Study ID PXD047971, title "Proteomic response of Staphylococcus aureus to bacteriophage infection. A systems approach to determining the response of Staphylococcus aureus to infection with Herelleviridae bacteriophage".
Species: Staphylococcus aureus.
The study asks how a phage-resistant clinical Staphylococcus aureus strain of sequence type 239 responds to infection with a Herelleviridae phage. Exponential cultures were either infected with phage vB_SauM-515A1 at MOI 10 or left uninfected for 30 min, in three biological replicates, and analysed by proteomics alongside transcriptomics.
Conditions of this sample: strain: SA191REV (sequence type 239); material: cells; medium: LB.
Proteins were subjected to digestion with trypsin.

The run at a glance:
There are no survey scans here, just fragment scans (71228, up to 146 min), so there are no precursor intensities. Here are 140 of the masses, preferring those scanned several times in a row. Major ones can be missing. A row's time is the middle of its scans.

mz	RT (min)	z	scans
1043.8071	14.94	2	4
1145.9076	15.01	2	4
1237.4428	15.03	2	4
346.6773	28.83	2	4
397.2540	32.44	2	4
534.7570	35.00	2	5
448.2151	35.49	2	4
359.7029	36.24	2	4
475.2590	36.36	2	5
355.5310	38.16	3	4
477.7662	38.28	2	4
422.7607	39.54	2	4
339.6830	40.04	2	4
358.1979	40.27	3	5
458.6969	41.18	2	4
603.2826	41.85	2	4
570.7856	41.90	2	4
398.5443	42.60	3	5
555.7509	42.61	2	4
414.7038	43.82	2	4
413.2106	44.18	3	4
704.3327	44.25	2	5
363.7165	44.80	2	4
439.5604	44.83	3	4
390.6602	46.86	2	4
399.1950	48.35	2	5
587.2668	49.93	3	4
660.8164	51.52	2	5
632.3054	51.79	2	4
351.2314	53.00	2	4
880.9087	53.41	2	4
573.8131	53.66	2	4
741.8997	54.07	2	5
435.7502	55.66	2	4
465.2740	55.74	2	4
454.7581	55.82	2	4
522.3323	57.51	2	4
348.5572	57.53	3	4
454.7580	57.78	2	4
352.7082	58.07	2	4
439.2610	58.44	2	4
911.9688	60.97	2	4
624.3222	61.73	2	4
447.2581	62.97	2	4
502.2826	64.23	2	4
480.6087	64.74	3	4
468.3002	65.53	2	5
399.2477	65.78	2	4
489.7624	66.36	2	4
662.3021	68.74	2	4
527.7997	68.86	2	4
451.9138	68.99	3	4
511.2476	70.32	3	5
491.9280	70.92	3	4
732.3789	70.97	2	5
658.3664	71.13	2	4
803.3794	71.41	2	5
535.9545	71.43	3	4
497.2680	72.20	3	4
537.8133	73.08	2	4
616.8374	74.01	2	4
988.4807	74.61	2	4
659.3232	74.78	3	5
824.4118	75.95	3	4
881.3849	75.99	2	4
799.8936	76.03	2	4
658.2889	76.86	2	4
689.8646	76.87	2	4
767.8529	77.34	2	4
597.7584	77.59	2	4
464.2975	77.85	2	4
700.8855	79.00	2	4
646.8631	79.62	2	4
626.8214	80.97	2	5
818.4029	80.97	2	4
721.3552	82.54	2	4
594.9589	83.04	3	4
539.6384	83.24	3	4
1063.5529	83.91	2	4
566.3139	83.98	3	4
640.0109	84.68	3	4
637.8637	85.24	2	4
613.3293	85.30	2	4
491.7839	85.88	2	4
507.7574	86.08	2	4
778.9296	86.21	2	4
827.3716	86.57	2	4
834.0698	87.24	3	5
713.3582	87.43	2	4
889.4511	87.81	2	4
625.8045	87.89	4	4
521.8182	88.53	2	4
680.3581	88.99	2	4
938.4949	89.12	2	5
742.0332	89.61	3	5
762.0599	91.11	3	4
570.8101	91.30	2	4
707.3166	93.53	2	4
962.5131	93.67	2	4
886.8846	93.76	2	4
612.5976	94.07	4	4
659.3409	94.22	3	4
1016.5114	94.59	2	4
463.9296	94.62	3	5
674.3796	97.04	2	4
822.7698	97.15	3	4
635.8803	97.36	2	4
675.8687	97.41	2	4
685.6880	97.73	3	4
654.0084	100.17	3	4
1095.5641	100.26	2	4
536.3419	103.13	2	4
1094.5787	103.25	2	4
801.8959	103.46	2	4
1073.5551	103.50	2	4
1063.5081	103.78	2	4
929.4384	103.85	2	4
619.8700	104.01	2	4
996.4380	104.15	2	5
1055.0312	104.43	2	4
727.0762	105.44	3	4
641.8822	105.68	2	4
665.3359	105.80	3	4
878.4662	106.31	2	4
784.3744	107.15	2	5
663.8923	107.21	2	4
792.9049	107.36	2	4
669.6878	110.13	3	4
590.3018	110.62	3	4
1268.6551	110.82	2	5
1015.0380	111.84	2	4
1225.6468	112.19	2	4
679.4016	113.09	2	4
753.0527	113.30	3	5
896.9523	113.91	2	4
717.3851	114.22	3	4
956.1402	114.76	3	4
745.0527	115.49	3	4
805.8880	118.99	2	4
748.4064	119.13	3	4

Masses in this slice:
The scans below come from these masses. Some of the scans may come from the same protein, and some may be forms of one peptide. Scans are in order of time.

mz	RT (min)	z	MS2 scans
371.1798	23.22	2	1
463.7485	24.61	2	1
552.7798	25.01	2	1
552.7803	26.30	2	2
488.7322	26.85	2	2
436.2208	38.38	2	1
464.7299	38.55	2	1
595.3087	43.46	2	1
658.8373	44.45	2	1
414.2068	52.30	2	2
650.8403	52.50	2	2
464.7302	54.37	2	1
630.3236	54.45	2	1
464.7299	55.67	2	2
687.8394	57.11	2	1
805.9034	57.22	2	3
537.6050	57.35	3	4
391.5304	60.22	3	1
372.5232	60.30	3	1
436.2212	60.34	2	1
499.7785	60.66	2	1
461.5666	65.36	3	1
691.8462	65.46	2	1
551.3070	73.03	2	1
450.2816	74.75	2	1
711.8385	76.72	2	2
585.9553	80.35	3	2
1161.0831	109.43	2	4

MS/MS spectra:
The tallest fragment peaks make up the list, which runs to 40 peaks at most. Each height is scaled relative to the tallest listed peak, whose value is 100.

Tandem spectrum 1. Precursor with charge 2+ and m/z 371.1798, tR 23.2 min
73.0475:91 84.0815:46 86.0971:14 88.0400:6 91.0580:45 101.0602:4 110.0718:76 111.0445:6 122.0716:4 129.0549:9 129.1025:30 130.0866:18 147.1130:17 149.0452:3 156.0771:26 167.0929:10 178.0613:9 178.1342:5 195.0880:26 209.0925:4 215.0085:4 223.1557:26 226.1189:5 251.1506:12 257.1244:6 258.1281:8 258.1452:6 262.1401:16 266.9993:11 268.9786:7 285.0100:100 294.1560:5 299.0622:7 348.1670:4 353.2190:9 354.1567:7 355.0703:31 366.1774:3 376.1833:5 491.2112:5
Peak labels: 147.1130 y1, 262.1401 y2, 195.0880 b2, 294.1560 b3, 129.1025 y1-H2O, 130.0866 y1-NH3, 167.0929 a2, 84.0815 immonium K-NH3, 88.0400 immonium D, 110.0718 immonium H
Ranking:
* GHVADDK 98%
Source protein: Small ribosomal subunit protein uS19 (rpsS, P66493)

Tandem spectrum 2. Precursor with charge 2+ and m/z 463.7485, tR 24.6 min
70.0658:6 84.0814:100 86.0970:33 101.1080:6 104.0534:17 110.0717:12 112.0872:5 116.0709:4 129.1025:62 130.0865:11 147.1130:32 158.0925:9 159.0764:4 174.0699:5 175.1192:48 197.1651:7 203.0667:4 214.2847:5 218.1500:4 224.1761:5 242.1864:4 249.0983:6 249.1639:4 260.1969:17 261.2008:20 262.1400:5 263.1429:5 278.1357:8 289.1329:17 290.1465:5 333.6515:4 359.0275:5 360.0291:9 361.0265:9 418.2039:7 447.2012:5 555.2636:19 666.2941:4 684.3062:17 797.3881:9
Peak labels: 175.1192 y1, 290.1465 y2, 418.2039 y3, 555.2636 y4, 278.1357 y4^2+, 684.3062 y5, 797.3881 y6, 242.1864 b2, 158.0925 y1-NH3, 666.2941 y5-H2O, 333.6515 y5-H2O^2+, 224.1761 b2-H2O, 101.1080 a1, 84.0814 immonium K-NH3, 86.0970 immonium L/I, 110.0717 immonium H, 112.0872 immonium R-NH3
Ranking:
* KLEHQDR selected as M+1 99%
Source protein: RNA binding protein involved in ribosome maturation (rapA, A0A7I0YLW8)

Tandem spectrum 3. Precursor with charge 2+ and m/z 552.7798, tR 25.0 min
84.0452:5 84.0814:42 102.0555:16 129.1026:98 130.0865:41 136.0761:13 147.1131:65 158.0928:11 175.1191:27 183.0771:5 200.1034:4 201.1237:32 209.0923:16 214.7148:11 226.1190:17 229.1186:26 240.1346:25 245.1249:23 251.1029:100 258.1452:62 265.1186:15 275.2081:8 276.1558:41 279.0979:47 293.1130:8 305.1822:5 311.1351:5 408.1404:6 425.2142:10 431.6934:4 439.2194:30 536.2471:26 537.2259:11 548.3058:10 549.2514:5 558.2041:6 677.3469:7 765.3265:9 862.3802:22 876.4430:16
Peak labels: 147.1131 y1, 275.2081 y2, 548.3058 y5, 677.3469 y6, 876.4430 y8, 229.1186 b2, 129.1026 y1-H2O, 130.0865 y1-NH3, 201.1237 a2, 84.0452 immonium E-H2O, 84.0814 immonium K-NH3, 102.0555 immonium E
Ranking:
* VEAQEGSEKK 99%
Source protein: Small ribosomal subunit protein uS19 (rpsS, P66493)

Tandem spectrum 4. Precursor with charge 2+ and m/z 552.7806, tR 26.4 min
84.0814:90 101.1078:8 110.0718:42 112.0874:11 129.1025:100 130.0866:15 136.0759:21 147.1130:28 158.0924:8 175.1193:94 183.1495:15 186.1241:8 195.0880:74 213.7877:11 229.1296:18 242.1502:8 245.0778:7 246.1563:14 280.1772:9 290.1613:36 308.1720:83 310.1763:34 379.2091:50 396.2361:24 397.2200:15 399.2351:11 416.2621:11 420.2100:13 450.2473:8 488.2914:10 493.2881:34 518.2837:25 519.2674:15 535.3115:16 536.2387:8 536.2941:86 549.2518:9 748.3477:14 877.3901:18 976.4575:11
Peak labels: 147.1130 y1, 420.2100 y4, 549.2518 y5, 748.3477 y7, 877.3901 y8, 976.4575 y9, 129.1025 y1-H2O, 130.0866 y1-NH3, 101.1078 a1, 84.0814 immonium K-NH3
Ranking:
* KVEAQEGSEK 90%
Source protein: Small ribosomal subunit protein uS19 (rpsS, P66493)

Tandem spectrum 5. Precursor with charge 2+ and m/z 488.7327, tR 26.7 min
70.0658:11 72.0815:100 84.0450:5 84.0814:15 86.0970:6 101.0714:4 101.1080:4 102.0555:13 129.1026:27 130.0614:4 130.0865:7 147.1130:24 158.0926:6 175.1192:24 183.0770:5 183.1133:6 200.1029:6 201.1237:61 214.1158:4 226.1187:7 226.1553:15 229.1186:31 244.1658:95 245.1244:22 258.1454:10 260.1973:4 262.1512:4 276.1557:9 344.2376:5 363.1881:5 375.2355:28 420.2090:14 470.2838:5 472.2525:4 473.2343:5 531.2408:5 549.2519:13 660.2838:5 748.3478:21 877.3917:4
Against scan 3, the neutral mass is about 128.09 Da lighter. Shared peaks include that scan's b2 and y1. Moved by the same mass: that scan's y5 to 420.2090 (y4 here), y6 to 549.2519 (y5 here), y8 to 748.3478 (y7 here).
Peak labels: 147.1130 y1, 276.1557 y2, 363.1881 y3, 420.2090 y4, 549.2519 y5, 748.3478 y7, 877.3917 y8, 229.1186 b2, 129.1026 y1-H2O, 130.0865 y1-NH3, 258.1454 y2-H2O, 531.2408 y5-H2O, 660.2838 y6-NH3, 201.1237 a2, 200.1029 int. AQ, 72.0815 immonium V, 84.0450 immonium E-H2O, 84.0814 immonium K-NH3, 101.0714 immonium Q, 101.1080 immonium K, 102.0555 immonium E
Ranking:
* VEAQEGSEK 99%
Source protein: Small ribosomal subunit protein uS19 (rpsS, P66493)

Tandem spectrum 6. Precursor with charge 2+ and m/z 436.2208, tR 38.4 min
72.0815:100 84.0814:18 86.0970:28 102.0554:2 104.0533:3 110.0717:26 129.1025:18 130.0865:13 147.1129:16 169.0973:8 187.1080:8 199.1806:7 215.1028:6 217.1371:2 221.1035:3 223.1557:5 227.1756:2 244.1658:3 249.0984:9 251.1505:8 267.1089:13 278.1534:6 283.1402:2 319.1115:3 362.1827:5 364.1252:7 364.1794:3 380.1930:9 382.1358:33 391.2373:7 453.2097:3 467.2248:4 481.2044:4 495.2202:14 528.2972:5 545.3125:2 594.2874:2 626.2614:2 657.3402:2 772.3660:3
Peak labels: 147.1129 y1, 278.1534 y2, 391.2373 y3, 528.2972 y4, 657.3402 y5, 772.3660 y6, 215.1028 b2, 481.2044 b4, 594.2874 b5, 129.1025 y1-H2O, 130.0865 y1-NH3, 187.1080 a2, 453.2097 a4, 223.1557 int. HL-CO, 249.0984 int. EH-H2O, 251.1505 int. HL, 267.1089 int. EH, 362.1827 int. EHL-H2O, 364.1252 int. DEH-H2O, 380.1930 int. EHL, 382.1358 int. DEH, 495.2202 int. DEHL, 72.0815 immonium V, 84.0814 immonium K-NH3, 86.0970 immonium L/I, 102.0554 immonium E, 104.0533 immonium M, 110.0717 immonium H
Ranking:
* VDEHLMK 99%
Source protein: Small ribosomal subunit protein uS19 (rpsS, P66493)

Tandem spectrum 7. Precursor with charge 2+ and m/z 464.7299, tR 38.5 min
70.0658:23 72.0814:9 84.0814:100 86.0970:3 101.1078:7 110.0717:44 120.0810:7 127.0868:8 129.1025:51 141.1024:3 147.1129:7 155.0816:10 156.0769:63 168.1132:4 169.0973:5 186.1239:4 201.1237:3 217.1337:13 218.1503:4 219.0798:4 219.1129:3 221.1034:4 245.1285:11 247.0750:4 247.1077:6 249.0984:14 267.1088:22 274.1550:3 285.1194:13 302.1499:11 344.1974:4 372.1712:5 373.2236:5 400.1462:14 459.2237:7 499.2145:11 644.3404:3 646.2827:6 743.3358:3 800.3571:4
Peak labels: 156.0769 y1, 285.1194 y2, 400.1462 y3, 499.2145 y4, 646.2827 y5, 743.3358 y6, 372.1712 y6^2+, 800.3571 y7, 186.1239 b2, 644.3404 b6, 267.1088 y2-H2O, 168.1132 b2-H2O, 169.0973 b2-NH3, 101.1078 a1, 127.0868 int. GP-CO, 155.0816 int. GP, 217.1337 int. PF-CO, 245.1285 int. PF, 302.1499 int. GPF, 344.1974 int. PFV, 459.2237 int. PFVD, 70.0658 immonium P, 72.0814 immonium V, 84.0814 immonium K-NH3, 110.0717 immonium H, 120.0810 immonium F
Ranking:
* KGPFVDEH 99%
Source protein: Small ribosomal subunit protein uS19 (rpsS, P66493)

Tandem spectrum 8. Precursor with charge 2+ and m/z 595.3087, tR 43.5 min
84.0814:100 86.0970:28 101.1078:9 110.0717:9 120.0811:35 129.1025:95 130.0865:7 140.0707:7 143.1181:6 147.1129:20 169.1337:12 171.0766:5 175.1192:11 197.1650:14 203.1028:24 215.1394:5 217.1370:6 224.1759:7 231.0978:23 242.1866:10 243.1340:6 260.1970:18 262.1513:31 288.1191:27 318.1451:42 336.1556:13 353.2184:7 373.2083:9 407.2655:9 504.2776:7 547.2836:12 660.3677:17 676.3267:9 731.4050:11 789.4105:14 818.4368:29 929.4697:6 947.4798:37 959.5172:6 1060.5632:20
Peak labels: 147.1129 y1, 547.2836 y6, 676.3267 y7, 789.4105 y8, 959.5172 y10, 231.0978 b2, 288.1191 b3, 129.1025 y1-H2O, 130.0865 y1-NH3, 203.1028 a2, 84.0814 immonium K-NH3, 86.0970 immonium L/I, 101.1078 immonium K
Ranking:
* TEGIIESGGQAK 99%
Source protein: RNA binding protein involved in ribosome maturation (rapA, A0A7I0YLW8)
Likely also present: KLESAGVIESR, 2+, precursor 594.83. Ions: 175.1192 y1, 242.1866 b2, 262.1513 y2, 504.2776 y4, 660.3677 y6, 731.4050 y7, 818.4368 y8, 947.4798 y9, 1060.5632 y10

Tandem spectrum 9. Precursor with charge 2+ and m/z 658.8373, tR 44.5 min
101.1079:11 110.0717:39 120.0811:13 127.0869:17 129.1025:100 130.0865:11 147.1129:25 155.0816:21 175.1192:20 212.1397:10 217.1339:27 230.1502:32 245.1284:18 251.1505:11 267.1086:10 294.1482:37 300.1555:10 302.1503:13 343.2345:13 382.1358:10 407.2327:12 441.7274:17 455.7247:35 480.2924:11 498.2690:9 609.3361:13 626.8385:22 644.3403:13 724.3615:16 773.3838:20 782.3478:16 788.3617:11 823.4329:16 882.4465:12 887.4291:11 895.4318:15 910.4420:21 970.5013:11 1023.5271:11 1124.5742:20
Relative to scan 7, this peptide measures about 388.21 Da heavier. The peaks in common include that scan's b6. Shifted by that mass: that scan's y3 to 788.3617 (y6 here), y4 to 887.4291 (y7 here).
Peak labels: 147.1129 y1, 294.1482 y2, 407.2327 y3, 788.3617 y6, 887.4291 y7, 644.3403 b6, 773.3838 b7, 910.4420 b8, 455.7247 b8^2+, 1023.5271 b9, 129.1025 y1-H2O, 130.0865 y1-NH3, 230.1502 y2-CH4SO, 343.2345 y3-CH4SO, 480.2924 y4-CH4SO, 609.3361 y5-CH4SO, 724.3615 y6-CH4SO, 823.4329 y7-CH4SO, 970.5013 y8-CH4SO, 1124.5742 y10-CH4SO, 101.1079 a1, 882.4465 a8, 626.8385 precursor-CH4SO^2+, 302.1503 int. GPF, 382.1358 int. DEH, 110.0717 immonium H, 120.0811 immonium F
Ranking:
* KGPFVDEHLM(+15.99)K 99%
Source protein: Small ribosomal subunit protein uS19 (rpsS, P66493)

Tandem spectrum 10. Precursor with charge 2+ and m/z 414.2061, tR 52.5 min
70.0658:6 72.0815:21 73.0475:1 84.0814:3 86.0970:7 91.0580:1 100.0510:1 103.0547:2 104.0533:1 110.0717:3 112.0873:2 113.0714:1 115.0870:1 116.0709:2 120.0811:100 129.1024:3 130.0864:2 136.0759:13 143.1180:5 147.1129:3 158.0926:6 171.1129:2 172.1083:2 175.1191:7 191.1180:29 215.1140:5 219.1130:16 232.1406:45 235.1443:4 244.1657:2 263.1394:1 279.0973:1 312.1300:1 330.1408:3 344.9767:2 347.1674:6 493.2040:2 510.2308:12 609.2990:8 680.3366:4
Peak labels: 175.1191 y1, 232.1406 y2, 347.1674 y3, 510.2308 y4, 609.2990 y5, 680.3366 y6, 219.1130 b2, 158.0926 y1-NH3, 215.1140 y2-NH3, 330.1408 y3-NH3, 493.2040 y4-NH3, 191.1180 a2, 143.1180 int. AV-CO, 171.1129 int. AV, 235.1443 int. VY-CO, 263.1394 int. VY, 279.0973 int. YD, 72.0815 immonium V, 112.0873 immonium R-NH3, 120.0811 immonium F, 136.0759 immonium Y
Ranking:
* FAVYDGR 99%
Source protein: Small ribosomal subunit protein uS19 (rpsS, P66493)

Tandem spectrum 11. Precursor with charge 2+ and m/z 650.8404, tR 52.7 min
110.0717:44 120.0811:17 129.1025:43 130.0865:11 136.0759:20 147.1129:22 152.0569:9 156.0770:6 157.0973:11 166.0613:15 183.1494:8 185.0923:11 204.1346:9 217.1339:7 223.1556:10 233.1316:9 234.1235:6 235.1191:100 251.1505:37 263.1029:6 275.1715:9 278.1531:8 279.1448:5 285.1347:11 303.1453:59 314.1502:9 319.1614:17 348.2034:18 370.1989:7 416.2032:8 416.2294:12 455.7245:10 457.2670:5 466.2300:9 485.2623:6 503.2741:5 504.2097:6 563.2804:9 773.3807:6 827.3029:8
Compared with scan 9, the neutral mass is about 15.99 Da lighter. Shared peaks include scan 9's b7, b8^2+ and y1. Shifted by that mass: scan 9's y2 to 278.1531.
Peak labels: 147.1129 y1, 278.1531 y2, 773.3807 b7, 455.7245 b8^2+, 129.1025 y1-H2O, 130.0865 y1-NH3, 110.0717 immonium H, 120.0811 immonium F
Ranking:
* KGPFVDEHLMK 90%
Source protein: Small ribosomal subunit protein uS19 (rpsS, P66493)

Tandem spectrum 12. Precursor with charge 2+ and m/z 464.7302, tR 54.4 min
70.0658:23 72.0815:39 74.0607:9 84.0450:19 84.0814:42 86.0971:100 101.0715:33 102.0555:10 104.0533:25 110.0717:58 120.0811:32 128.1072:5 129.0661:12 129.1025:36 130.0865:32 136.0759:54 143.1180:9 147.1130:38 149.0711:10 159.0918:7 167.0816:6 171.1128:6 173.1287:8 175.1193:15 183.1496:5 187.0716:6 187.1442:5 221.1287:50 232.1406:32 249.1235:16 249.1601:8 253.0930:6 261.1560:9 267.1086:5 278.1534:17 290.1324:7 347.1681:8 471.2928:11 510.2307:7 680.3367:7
Against scan 10, this peptide measures about 101.05 Da heavier. The peaks in common include scan 10's y1, y2, y3, y4 and y6.
Peak labels: 175.1193 y1, 232.1406 y2, 347.1681 y3, 510.2307 y4, 680.3367 y6, 249.1235 b2, 74.0607 a1, 221.1287 a2, 72.0815 immonium V, 120.0811 immonium F, 136.0759 immonium Y
Ranking:
* TFAVYDGR 80%
Source protein: Small ribosomal subunit protein uS19 (rpsS, P66493), if the peptide is right

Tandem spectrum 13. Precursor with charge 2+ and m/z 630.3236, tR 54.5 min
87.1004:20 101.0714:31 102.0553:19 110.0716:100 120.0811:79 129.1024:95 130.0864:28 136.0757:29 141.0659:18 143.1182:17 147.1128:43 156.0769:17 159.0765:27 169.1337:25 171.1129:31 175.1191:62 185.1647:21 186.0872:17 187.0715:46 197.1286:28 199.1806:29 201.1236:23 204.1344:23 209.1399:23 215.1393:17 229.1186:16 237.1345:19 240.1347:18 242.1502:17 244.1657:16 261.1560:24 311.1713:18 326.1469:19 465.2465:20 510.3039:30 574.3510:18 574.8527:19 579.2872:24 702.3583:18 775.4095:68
Peak labels: 147.1128 y1, 261.1560 y2, 465.2465 y4, 579.2872 y5, 775.4095 y7, 187.0715 b2, 129.1024 y1-H2O, 130.0864 y1-NH3, 159.0765 a2, 311.1713 int. PVN, 101.0714 immonium Q, 102.0553 immonium E, 120.0811 immonium F
Ranking:
* GEIGQPVNGFNK 99%
Source protein: Pyruvate carboxylase (pycA, A0A0H3JRU9)

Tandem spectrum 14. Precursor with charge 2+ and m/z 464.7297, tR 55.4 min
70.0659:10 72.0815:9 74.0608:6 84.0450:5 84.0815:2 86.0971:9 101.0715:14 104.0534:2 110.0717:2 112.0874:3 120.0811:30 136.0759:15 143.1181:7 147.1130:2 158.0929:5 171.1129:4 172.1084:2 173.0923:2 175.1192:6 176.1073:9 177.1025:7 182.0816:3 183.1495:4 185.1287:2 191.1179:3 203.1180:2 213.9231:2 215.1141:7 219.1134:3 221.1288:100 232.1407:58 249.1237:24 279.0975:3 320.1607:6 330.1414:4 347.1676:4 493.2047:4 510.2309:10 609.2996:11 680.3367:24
Against scan 10, this peptide measures about 101.05 Da heavier. Shared peaks include that scan's y1, y2, y3, y4, y5 and y6. Moved by the same mass: scan 10's b2 to 320.1607 (b3 here).
Peak labels: 175.1192 y1, 232.1407 y2, 347.1676 y3, 510.2309 y4, 609.2996 y5, 680.3367 y6, 249.1237 b2, 320.1607 b3, 158.0929 y1-NH3, 215.1141 y2-NH3, 330.1414 y3-NH3, 493.2047 y4-NH3, 74.0608 a1, 221.1288 a2, 143.1181 int. AV-CO, 171.1129 int. AV, 191.1179 int. FA-CO, 219.1134 int. FA, 279.0975 int. YD, 72.0815 immonium V, 112.0874 immonium R-NH3, 120.0811 immonium F, 136.0759 immonium Y
Ranking:
* TFAVYDGR 99%
Source protein: Small ribosomal subunit protein uS19 (rpsS, P66493)

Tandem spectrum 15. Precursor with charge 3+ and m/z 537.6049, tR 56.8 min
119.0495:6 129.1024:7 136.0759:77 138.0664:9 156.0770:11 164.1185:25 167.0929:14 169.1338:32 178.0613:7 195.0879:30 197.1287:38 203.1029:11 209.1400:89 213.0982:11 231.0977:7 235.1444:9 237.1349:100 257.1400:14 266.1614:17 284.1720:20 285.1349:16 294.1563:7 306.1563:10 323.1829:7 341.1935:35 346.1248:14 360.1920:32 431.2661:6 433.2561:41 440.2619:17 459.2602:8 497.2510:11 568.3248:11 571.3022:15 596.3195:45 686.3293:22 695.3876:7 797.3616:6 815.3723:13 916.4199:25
Peak labels: 284.1720 y2, 341.1935 y3, 440.2619 y4, 571.3022 y5, 686.3293 y6, 815.3723 y7, 916.4199 y8, 237.1349 b2, 433.2561 b4, 596.3195 b5, 695.3876 b6, 129.1024 y1-H2O, 266.1614 y2-H2O, 323.1829 y3-H2O, 797.3616 y7-H2O, 209.1400 a2, 568.3248 a5, 167.0929 int. GH-CO, 169.1338 int. VP-CO, 195.0879 int. GH, 197.1287 int. VP, 203.1029 int. TE-CO, 231.0977 int. TE, 294.1563 int. VGH, 346.1248 int. TED, 360.1920 int. PVY, 459.2602 int. VPVY, 136.0759 immonium Y
Ranking:
* HVPVYVTEDMVGHK 99%
Source protein: Small ribosomal subunit protein uS19 (rpsS, P66493)

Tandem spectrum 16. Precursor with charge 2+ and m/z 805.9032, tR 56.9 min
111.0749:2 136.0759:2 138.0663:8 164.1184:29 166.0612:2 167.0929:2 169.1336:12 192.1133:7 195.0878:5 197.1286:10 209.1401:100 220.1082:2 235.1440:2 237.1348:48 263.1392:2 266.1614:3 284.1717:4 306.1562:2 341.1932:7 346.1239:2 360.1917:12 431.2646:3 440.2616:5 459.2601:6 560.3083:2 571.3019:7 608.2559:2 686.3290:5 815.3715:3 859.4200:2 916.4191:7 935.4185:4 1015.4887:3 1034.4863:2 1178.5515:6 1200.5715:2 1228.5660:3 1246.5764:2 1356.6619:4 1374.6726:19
Same neutral mass as scan 15, in a different charge state and at about the same time. Recurring here: scan 15's b2, y2, y3, y4, y5, y6, y7 and y8.
Peak labels: 284.1717 y2, 341.1932 y3, 440.2616 y4, 571.3019 y5, 686.3290 y6, 815.3715 y7, 916.4191 y8, 1015.4887 y9, 1178.5515 y10, 1374.6726 y12, 237.1348 b2, 266.1614 y2-H2O, 1356.6619 y12-H2O, 209.1401 a2, 167.0929 int. GH-CO, 169.1336 int. VP-CO, 195.0878 int. GH, 197.1286 int. VP, 235.1440 int. VY-CO, 263.1392 int. VY, 346.1239 int. TED, 360.1917 int. PVY, 459.2601 int. VPVY, 560.3083 int. PVYVT, 136.0759 immonium Y
Ranking:
* HVPVYVTEDMVGHK 99%
Source protein: Small ribosomal subunit protein uS19 (rpsS, P66493)

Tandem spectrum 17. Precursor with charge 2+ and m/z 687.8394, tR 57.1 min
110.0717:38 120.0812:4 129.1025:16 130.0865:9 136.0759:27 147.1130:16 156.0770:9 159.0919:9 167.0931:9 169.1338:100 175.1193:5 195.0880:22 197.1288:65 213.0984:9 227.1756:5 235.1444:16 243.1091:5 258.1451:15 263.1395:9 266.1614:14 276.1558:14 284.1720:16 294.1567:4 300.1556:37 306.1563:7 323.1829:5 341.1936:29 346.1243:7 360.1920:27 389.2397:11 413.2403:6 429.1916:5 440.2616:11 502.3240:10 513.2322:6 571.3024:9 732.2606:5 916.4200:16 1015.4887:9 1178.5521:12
Compared with scan 16, the neutral mass is about 236.13 Da lighter. Recurring here: that scan's y2, y3, y4, y5, y8, y9 and y10.
Peak labels: 147.1130 y1, 284.1720 y2, 341.1936 y3, 440.2616 y4, 571.3024 y5, 916.4200 y8, 1015.4887 y9, 1178.5521 y10, 197.1288 b2, 360.1920 b3, 129.1025 y1-H2O, 130.0865 y1-NH3, 266.1614 y2-H2O, 323.1829 y3-H2O, 169.1338 a2, 167.0931 int. GH-CO, 195.0880 int. GH, 235.1444 int. VY-CO, 263.1395 int. VY, 294.1567 int. VGH, 346.1243 int. TED, 110.0717 immonium H, 136.0759 immonium Y
Ranking:
* PVYVTEDMVGHK 99%
Source protein: Small ribosomal subunit protein uS19 (rpsS, P66493)

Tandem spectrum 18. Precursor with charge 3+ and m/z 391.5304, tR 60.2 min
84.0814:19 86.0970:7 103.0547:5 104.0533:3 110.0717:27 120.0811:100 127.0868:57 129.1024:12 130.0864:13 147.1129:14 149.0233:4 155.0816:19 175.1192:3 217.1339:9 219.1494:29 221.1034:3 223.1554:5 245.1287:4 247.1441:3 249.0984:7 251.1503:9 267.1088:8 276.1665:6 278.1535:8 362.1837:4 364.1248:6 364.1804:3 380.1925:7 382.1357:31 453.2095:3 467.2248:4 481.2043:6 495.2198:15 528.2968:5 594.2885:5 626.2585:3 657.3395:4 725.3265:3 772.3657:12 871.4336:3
Against scan 6, the neutral mass is about 301.14 Da heavier. Recurring here: that scan's y1, y2, y4, y5 and y6.
Peak labels: 147.1129 y1, 278.1535 y2, 528.2968 y4, 657.3395 y5, 772.3657 y6, 871.4336 y7, 155.0816 b2, 129.1024 y1-H2O, 130.0864 y1-NH3, 127.0868 a2, 217.1339 int. PF-CO, 219.1494 int. FV-CO, 223.1554 int. HL-CO, 245.1287 int. PF, 247.1441 int. FV, 249.0984 int. EH-H2O, 251.1503 int. HL, 267.1088 int. EH, 362.1837 int. EHL-H2O, 364.1248 int. DEH-H2O, 380.1925 int. EHL, 382.1357 int. DEH, 481.2043 int. VDEH, 495.2198 int. DEHL, 725.3265 int. PFVDEH, 84.0814 immonium K-NH3, 86.0970 immonium L/I, 104.0533 immonium M, 110.0717 immonium H, 120.0811 immonium F
Ranking:
* GPFVDEHLMK 99%
Source protein: Small ribosomal subunit protein uS19 (rpsS, P66493)

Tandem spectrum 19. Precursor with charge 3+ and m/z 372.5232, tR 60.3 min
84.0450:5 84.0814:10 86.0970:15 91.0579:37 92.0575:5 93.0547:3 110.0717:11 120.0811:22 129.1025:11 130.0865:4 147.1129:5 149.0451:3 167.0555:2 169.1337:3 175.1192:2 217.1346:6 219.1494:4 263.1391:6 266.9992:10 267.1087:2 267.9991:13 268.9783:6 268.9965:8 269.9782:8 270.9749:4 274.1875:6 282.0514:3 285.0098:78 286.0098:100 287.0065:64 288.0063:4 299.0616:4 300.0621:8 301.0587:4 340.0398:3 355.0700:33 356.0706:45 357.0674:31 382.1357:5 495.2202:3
Peak labels: no assignments
Ranking: none found

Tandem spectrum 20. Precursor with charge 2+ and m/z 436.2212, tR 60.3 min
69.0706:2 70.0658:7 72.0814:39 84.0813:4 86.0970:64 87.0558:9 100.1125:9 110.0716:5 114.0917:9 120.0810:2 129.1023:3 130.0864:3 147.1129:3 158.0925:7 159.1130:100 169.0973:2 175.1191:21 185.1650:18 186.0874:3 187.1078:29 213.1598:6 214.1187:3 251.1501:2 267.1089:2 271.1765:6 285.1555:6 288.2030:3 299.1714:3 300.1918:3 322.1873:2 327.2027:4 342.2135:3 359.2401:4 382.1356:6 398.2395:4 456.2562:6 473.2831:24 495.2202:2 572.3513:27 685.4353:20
Peak labels: no assignments
Ranking: no peptide assigned

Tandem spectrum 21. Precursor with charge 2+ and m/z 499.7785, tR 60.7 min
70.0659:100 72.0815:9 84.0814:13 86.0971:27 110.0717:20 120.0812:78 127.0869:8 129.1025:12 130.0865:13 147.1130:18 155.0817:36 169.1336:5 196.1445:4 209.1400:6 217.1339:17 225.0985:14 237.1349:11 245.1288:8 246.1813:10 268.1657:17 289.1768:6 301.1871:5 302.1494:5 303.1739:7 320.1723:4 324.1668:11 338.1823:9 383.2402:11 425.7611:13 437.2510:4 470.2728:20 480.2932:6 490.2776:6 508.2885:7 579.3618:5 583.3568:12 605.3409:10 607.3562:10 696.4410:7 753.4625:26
Peak labels: 147.1130 y1, 301.1871 y3, 129.1025 y1-H2O, 130.0865 y1-NH3, 70.0659 immonium P, 72.0815 immonium V, 84.0814 immonium K-NH3, 86.0971 immonium L/I
Ranking:
* QLLDEVGPK 90%
Source protein: Pyruvate carboxylase (pycA, A0A0H3JRU9)
Likely also present: FPGLISHVK, 2+, precursor 499.30. Ions: 245.1288 b2, 246.1813 y2, 302.1494 b3, 383.2402 y3, 470.2728 y4, 583.3568 y5, 696.4410 y6, 753.4625 y7

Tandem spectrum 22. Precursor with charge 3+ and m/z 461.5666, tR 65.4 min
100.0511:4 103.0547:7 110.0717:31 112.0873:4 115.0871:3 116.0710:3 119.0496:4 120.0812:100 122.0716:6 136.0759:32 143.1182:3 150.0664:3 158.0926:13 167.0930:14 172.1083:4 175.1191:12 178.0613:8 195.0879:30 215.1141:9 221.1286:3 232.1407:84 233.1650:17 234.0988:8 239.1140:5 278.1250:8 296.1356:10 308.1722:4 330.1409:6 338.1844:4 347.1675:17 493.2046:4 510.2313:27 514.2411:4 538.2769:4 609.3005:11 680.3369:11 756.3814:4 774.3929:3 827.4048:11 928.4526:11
Compared with scan 14, this peptide measures about 454.23 Da heavier. Recurring here: scan 14's y1, y2, y3, y4, y5 and y6. Moved by the same mass: scan 14's b3 to 774.3929 (b7 here).
Peak labels: 175.1191 y1, 232.1407 y2, 347.1675 y3, 510.2313 y4, 609.3005 y5, 680.3369 y6, 827.4048 y7, 928.4526 y8, 774.3929 b7, 158.0926 y1-NH3, 215.1141 y2-NH3, 330.1409 y3-NH3, 493.2046 y4-NH3, 538.2769 b5-H2O, 756.3814 b7-H2O, 233.1650 a2, 167.0930 int. GH-CO, 195.0879 int. GH, 239.1140 int. HT, 278.1250 int. GHT-H2O, 296.1356 int. GHT, 308.1722 int. IGH, 110.0717 immonium H, 112.0873 immonium R-NH3, 120.0812 immonium F, 136.0759 immonium Y
Ranking:
* FIGHTFAVYDGR 99%
Source protein: Small ribosomal subunit protein uS19 (rpsS, P66493)

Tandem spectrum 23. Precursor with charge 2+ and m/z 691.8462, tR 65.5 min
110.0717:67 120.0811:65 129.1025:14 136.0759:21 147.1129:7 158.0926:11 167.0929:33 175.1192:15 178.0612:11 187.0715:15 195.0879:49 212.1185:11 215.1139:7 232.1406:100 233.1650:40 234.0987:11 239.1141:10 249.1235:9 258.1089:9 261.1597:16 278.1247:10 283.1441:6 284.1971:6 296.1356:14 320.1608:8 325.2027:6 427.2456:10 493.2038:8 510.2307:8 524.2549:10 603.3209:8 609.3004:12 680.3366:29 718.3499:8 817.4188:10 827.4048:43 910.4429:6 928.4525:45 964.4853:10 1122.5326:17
Same neutral mass as scan 22, in a different charge state and at about the same time. Shared peaks include scan 22's y1, y2, y4, y5, y6, y7 and y8.
Peak labels: 175.1192 y1, 232.1406 y2, 510.2307 y4, 609.3004 y5, 680.3366 y6, 827.4048 y7, 928.4525 y8, 1122.5326 y10, 261.1597 b2, 158.0926 y1-NH3, 215.1139 y2-NH3, 493.2038 y4-NH3, 910.4429 y8-H2O, 524.2549 y9-H2O^2+, 233.1650 a2, 167.0929 int. GH-CO, 195.0879 int. GH, 239.1141 int. HT, 249.1235 int. TF, 278.1247 int. GHT-H2O, 296.1356 int. GHT, 320.1608 int. TFA, 110.0717 immonium H, 120.0811 immonium F, 136.0759 immonium Y
Ranking:
* FIGHTFAVYDGR 99%
Source protein: Small ribosomal subunit protein uS19 (rpsS, P66493)

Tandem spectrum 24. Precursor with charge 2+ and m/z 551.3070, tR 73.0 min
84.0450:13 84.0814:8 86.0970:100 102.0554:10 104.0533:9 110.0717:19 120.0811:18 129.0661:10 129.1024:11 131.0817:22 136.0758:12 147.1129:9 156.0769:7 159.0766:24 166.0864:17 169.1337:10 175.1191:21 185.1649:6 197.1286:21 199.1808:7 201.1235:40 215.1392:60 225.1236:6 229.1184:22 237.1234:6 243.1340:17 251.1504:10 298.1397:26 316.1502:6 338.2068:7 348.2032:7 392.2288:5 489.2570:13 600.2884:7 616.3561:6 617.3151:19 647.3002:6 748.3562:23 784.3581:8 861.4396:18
Peak labels: 156.0769 y1, 616.3561 y5, 159.0766 b2, 251.1504 y2-H2O, 131.0817 a2, 348.2032 int. PIH, 86.0970 immonium L/I, 110.0717 immonium H
Ranking:
* SAVDLPIHLH 30%
Source protein: Pyruvate carboxylase (pycA, A0A0H3JRU9), if the peptide is right

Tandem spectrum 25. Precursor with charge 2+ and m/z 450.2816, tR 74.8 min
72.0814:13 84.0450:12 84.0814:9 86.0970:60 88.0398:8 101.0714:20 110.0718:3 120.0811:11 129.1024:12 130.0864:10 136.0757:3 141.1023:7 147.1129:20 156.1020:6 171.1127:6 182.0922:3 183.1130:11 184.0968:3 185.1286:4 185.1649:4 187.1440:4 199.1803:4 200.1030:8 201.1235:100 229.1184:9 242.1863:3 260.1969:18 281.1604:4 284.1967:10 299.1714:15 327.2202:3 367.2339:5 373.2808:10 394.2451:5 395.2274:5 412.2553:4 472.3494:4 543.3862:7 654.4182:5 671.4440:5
Peak labels: 147.1129 y1, 260.1969 y2, 373.2808 y3, 472.3494 y4, 543.3862 y5, 671.4440 y6, 229.1184 b2, 129.1024 y1-H2O, 130.0864 y1-NH3, 242.1863 y2-H2O, 654.4182 y6-NH3, 88.0398 a1, 201.1235 a2, 171.1127 int. AV, 200.1030 int. QA, 284.1967 int. AVI, 299.1714 int. QAV, 412.2553 int. LQAV, 72.0814 immonium V, 84.0450 immonium Q-NH3, 84.0814 immonium K-NH3, 86.0970 immonium L/I, 101.0714 immonium Q
Ranking:
* DLQAVILK 99%
Source protein: Pyruvate carboxylase (pycA, A0A0H3JRU9)

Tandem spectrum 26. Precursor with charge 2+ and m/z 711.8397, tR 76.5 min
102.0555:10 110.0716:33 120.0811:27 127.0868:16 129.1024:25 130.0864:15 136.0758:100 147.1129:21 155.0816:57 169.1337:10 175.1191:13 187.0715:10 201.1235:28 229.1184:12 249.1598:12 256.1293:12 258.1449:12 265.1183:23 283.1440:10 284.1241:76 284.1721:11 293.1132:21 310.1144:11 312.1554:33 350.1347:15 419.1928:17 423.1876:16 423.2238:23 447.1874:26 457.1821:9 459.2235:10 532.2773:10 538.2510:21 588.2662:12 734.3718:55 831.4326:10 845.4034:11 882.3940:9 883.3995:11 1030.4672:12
Peak labels: 147.1129 y1, 423.2238 y3, 538.2510 y4, 734.3718 y6, 155.0816 b2, 284.1241 b3, 447.1874 b4, 129.1024 y1-H2O, 130.0864 y1-NH3, 258.1449 y2-H2O, 845.4034 y7-H2O, 127.0868 a2, 256.1293 a3, 419.1928 a4, 187.0715 int. GE, 265.1183 int. EY-CO, 293.1132 int. EY, 312.1554 int. PVD, 350.1347 int. GEY, 459.2235 int. PVDF, 588.2662 int. PVDFE, 102.0555 immonium E, 120.0811 immonium F, 136.0758 immonium Y
Ranking:
* PGEYLEPVDFEK 99%
Source protein: Pyruvate carboxylase (pycA, A0A0H3JRU9)

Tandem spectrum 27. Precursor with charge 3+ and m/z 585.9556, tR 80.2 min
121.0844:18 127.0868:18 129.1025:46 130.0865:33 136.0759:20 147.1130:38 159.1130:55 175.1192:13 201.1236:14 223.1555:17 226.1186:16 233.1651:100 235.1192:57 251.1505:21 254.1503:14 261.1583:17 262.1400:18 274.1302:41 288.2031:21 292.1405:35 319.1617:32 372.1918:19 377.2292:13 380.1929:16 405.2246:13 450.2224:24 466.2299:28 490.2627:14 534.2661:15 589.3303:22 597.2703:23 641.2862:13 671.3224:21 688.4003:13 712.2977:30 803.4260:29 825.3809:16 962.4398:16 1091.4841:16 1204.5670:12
Peak labels: 147.1130 y1, 262.1400 y2, 319.1617 y3, 466.2299 y4, 597.2703 y5, 712.2977 y6, 825.3809 y7, 962.4398 y8, 1091.4841 y9, 1204.5670 y10, 671.3224 y11^2+, 261.1583 b2, 129.1025 y1-H2O, 130.0865 y1-NH3, 233.1651 a2, 223.1555 int. HL-CO, 235.1192 int. PH, 251.1505 int. HL, 292.1405 int. GPH, 380.1929 int. HLE, 405.2246 int. IGPH
Ranking:
* FIGPHLEHLDMFGDK 99%
Source protein: Pyruvate carboxylase (pycA, A0A0H3JRU9)

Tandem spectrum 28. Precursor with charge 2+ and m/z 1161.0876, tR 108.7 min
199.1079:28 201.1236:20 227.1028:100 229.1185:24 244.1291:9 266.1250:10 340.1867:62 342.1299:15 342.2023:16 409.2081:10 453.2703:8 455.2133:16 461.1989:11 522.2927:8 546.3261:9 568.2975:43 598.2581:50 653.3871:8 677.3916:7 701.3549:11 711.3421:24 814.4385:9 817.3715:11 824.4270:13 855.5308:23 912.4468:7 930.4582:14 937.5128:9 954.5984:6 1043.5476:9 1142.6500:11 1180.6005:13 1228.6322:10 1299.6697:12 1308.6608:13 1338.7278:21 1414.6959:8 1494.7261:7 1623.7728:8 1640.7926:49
Peak labels: 461.1989 y4, 598.2581 y5, 711.3421 y6, 824.4270 y7, 937.5128 y8, 1228.6322 y11, 1299.6697 y12, 1414.6959 y13, 1640.7926 y15, 229.1185 b2, 342.2023 b3, 568.2975 b5, 1623.7728 y15-NH3, 201.1236 a2, 340.1867 int. IPE, 342.1299 int. PED, 453.2703 int. IPEL, 455.2133 int. DIPE
Ranking:
* IDIPELPEDAGSFLIIHQGEQ 99%
Source protein: RNA binding protein involved in ribosome maturation (rapA, A0A7I0YLW8)
Likely also present: DLLSEYDFPGDDVPVIAGSALK, 2+, precursor 1161.08. Ions: 546.3261 y6, 855.5308 y9, 954.5984 y10, 1338.7278 y14

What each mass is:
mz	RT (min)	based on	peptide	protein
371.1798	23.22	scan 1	GHVADDK	rpsS
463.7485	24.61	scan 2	KLEHQDR selected as M+1	rapA
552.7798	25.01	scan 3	VEAQEGSEKK	rpsS
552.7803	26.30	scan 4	KVEAQEGSEK	rpsS
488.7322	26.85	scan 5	VEAQEGSEK	rpsS
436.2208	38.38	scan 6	VDEHLMK	rpsS
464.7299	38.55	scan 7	KGPFVDEH	rpsS
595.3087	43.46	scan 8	TEGIIESGGQAK	rapA
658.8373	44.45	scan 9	KGPFVDEHLM(+15.99)K	rpsS
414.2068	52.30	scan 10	FAVYDGR	rpsS
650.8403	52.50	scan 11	KGPFVDEHLMK	rpsS
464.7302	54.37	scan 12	TFAVYDGR (uncertain)	rpsS, if the peptide is right
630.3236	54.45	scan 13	GEIGQPVNGFNK	pycA
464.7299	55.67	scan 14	TFAVYDGR	rpsS
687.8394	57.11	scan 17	PVYVTEDMVGHK	rpsS
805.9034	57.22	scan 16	HVPVYVTEDMVGHK	rpsS
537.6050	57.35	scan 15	HVPVYVTEDMVGHK	rpsS
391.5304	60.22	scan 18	GPFVDEHLMK	rpsS
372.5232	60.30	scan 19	unknown	-
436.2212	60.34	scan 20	unknown	-
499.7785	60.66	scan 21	QLLDEVGPK	pycA
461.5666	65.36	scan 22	FIGHTFAVYDGR	rpsS
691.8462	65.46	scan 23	FIGHTFAVYDGR	rpsS
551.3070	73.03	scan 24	SAVDLPIHLH (only a guess)	pycA, if the peptide is right
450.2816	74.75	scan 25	DLQAVILK	pycA
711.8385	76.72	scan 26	PGEYLEPVDFEK	pycA
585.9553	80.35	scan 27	FIGPHLEHLDMFGDK	pycA
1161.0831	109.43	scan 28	IDIPELPEDAGSFLIIHQGEQ	rapA

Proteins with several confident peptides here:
- Scans 1, 3, 4, 5, 6, 7, 9, 10, 11, 14, 15, 16, 17, 18, 22 and 23: 13 peptides of Small ribosomal subunit protein uS19 (rpsS, P66493). These scans cover residues 7-28, 44-55, 57-70 and 82-88 of its 92 residues. Scan 12 may belong here too.
- Scans 2, 8 and 28: 3 peptides of RNA binding protein involved in ribosome maturation (rapA, A0A7I0YLW8). These scans cover residues 19-30 and 51-78 of its 78 residues.
- Scans 13, 21, 25, 26 and 27: 5 peptides of Pyruvate carboxylase (pycA, A0A0H3JRU9). These scans cover residues 105-119, 513-521, 918-937 and 946-957 of its 1150 residues. Scan 24 may belong here too.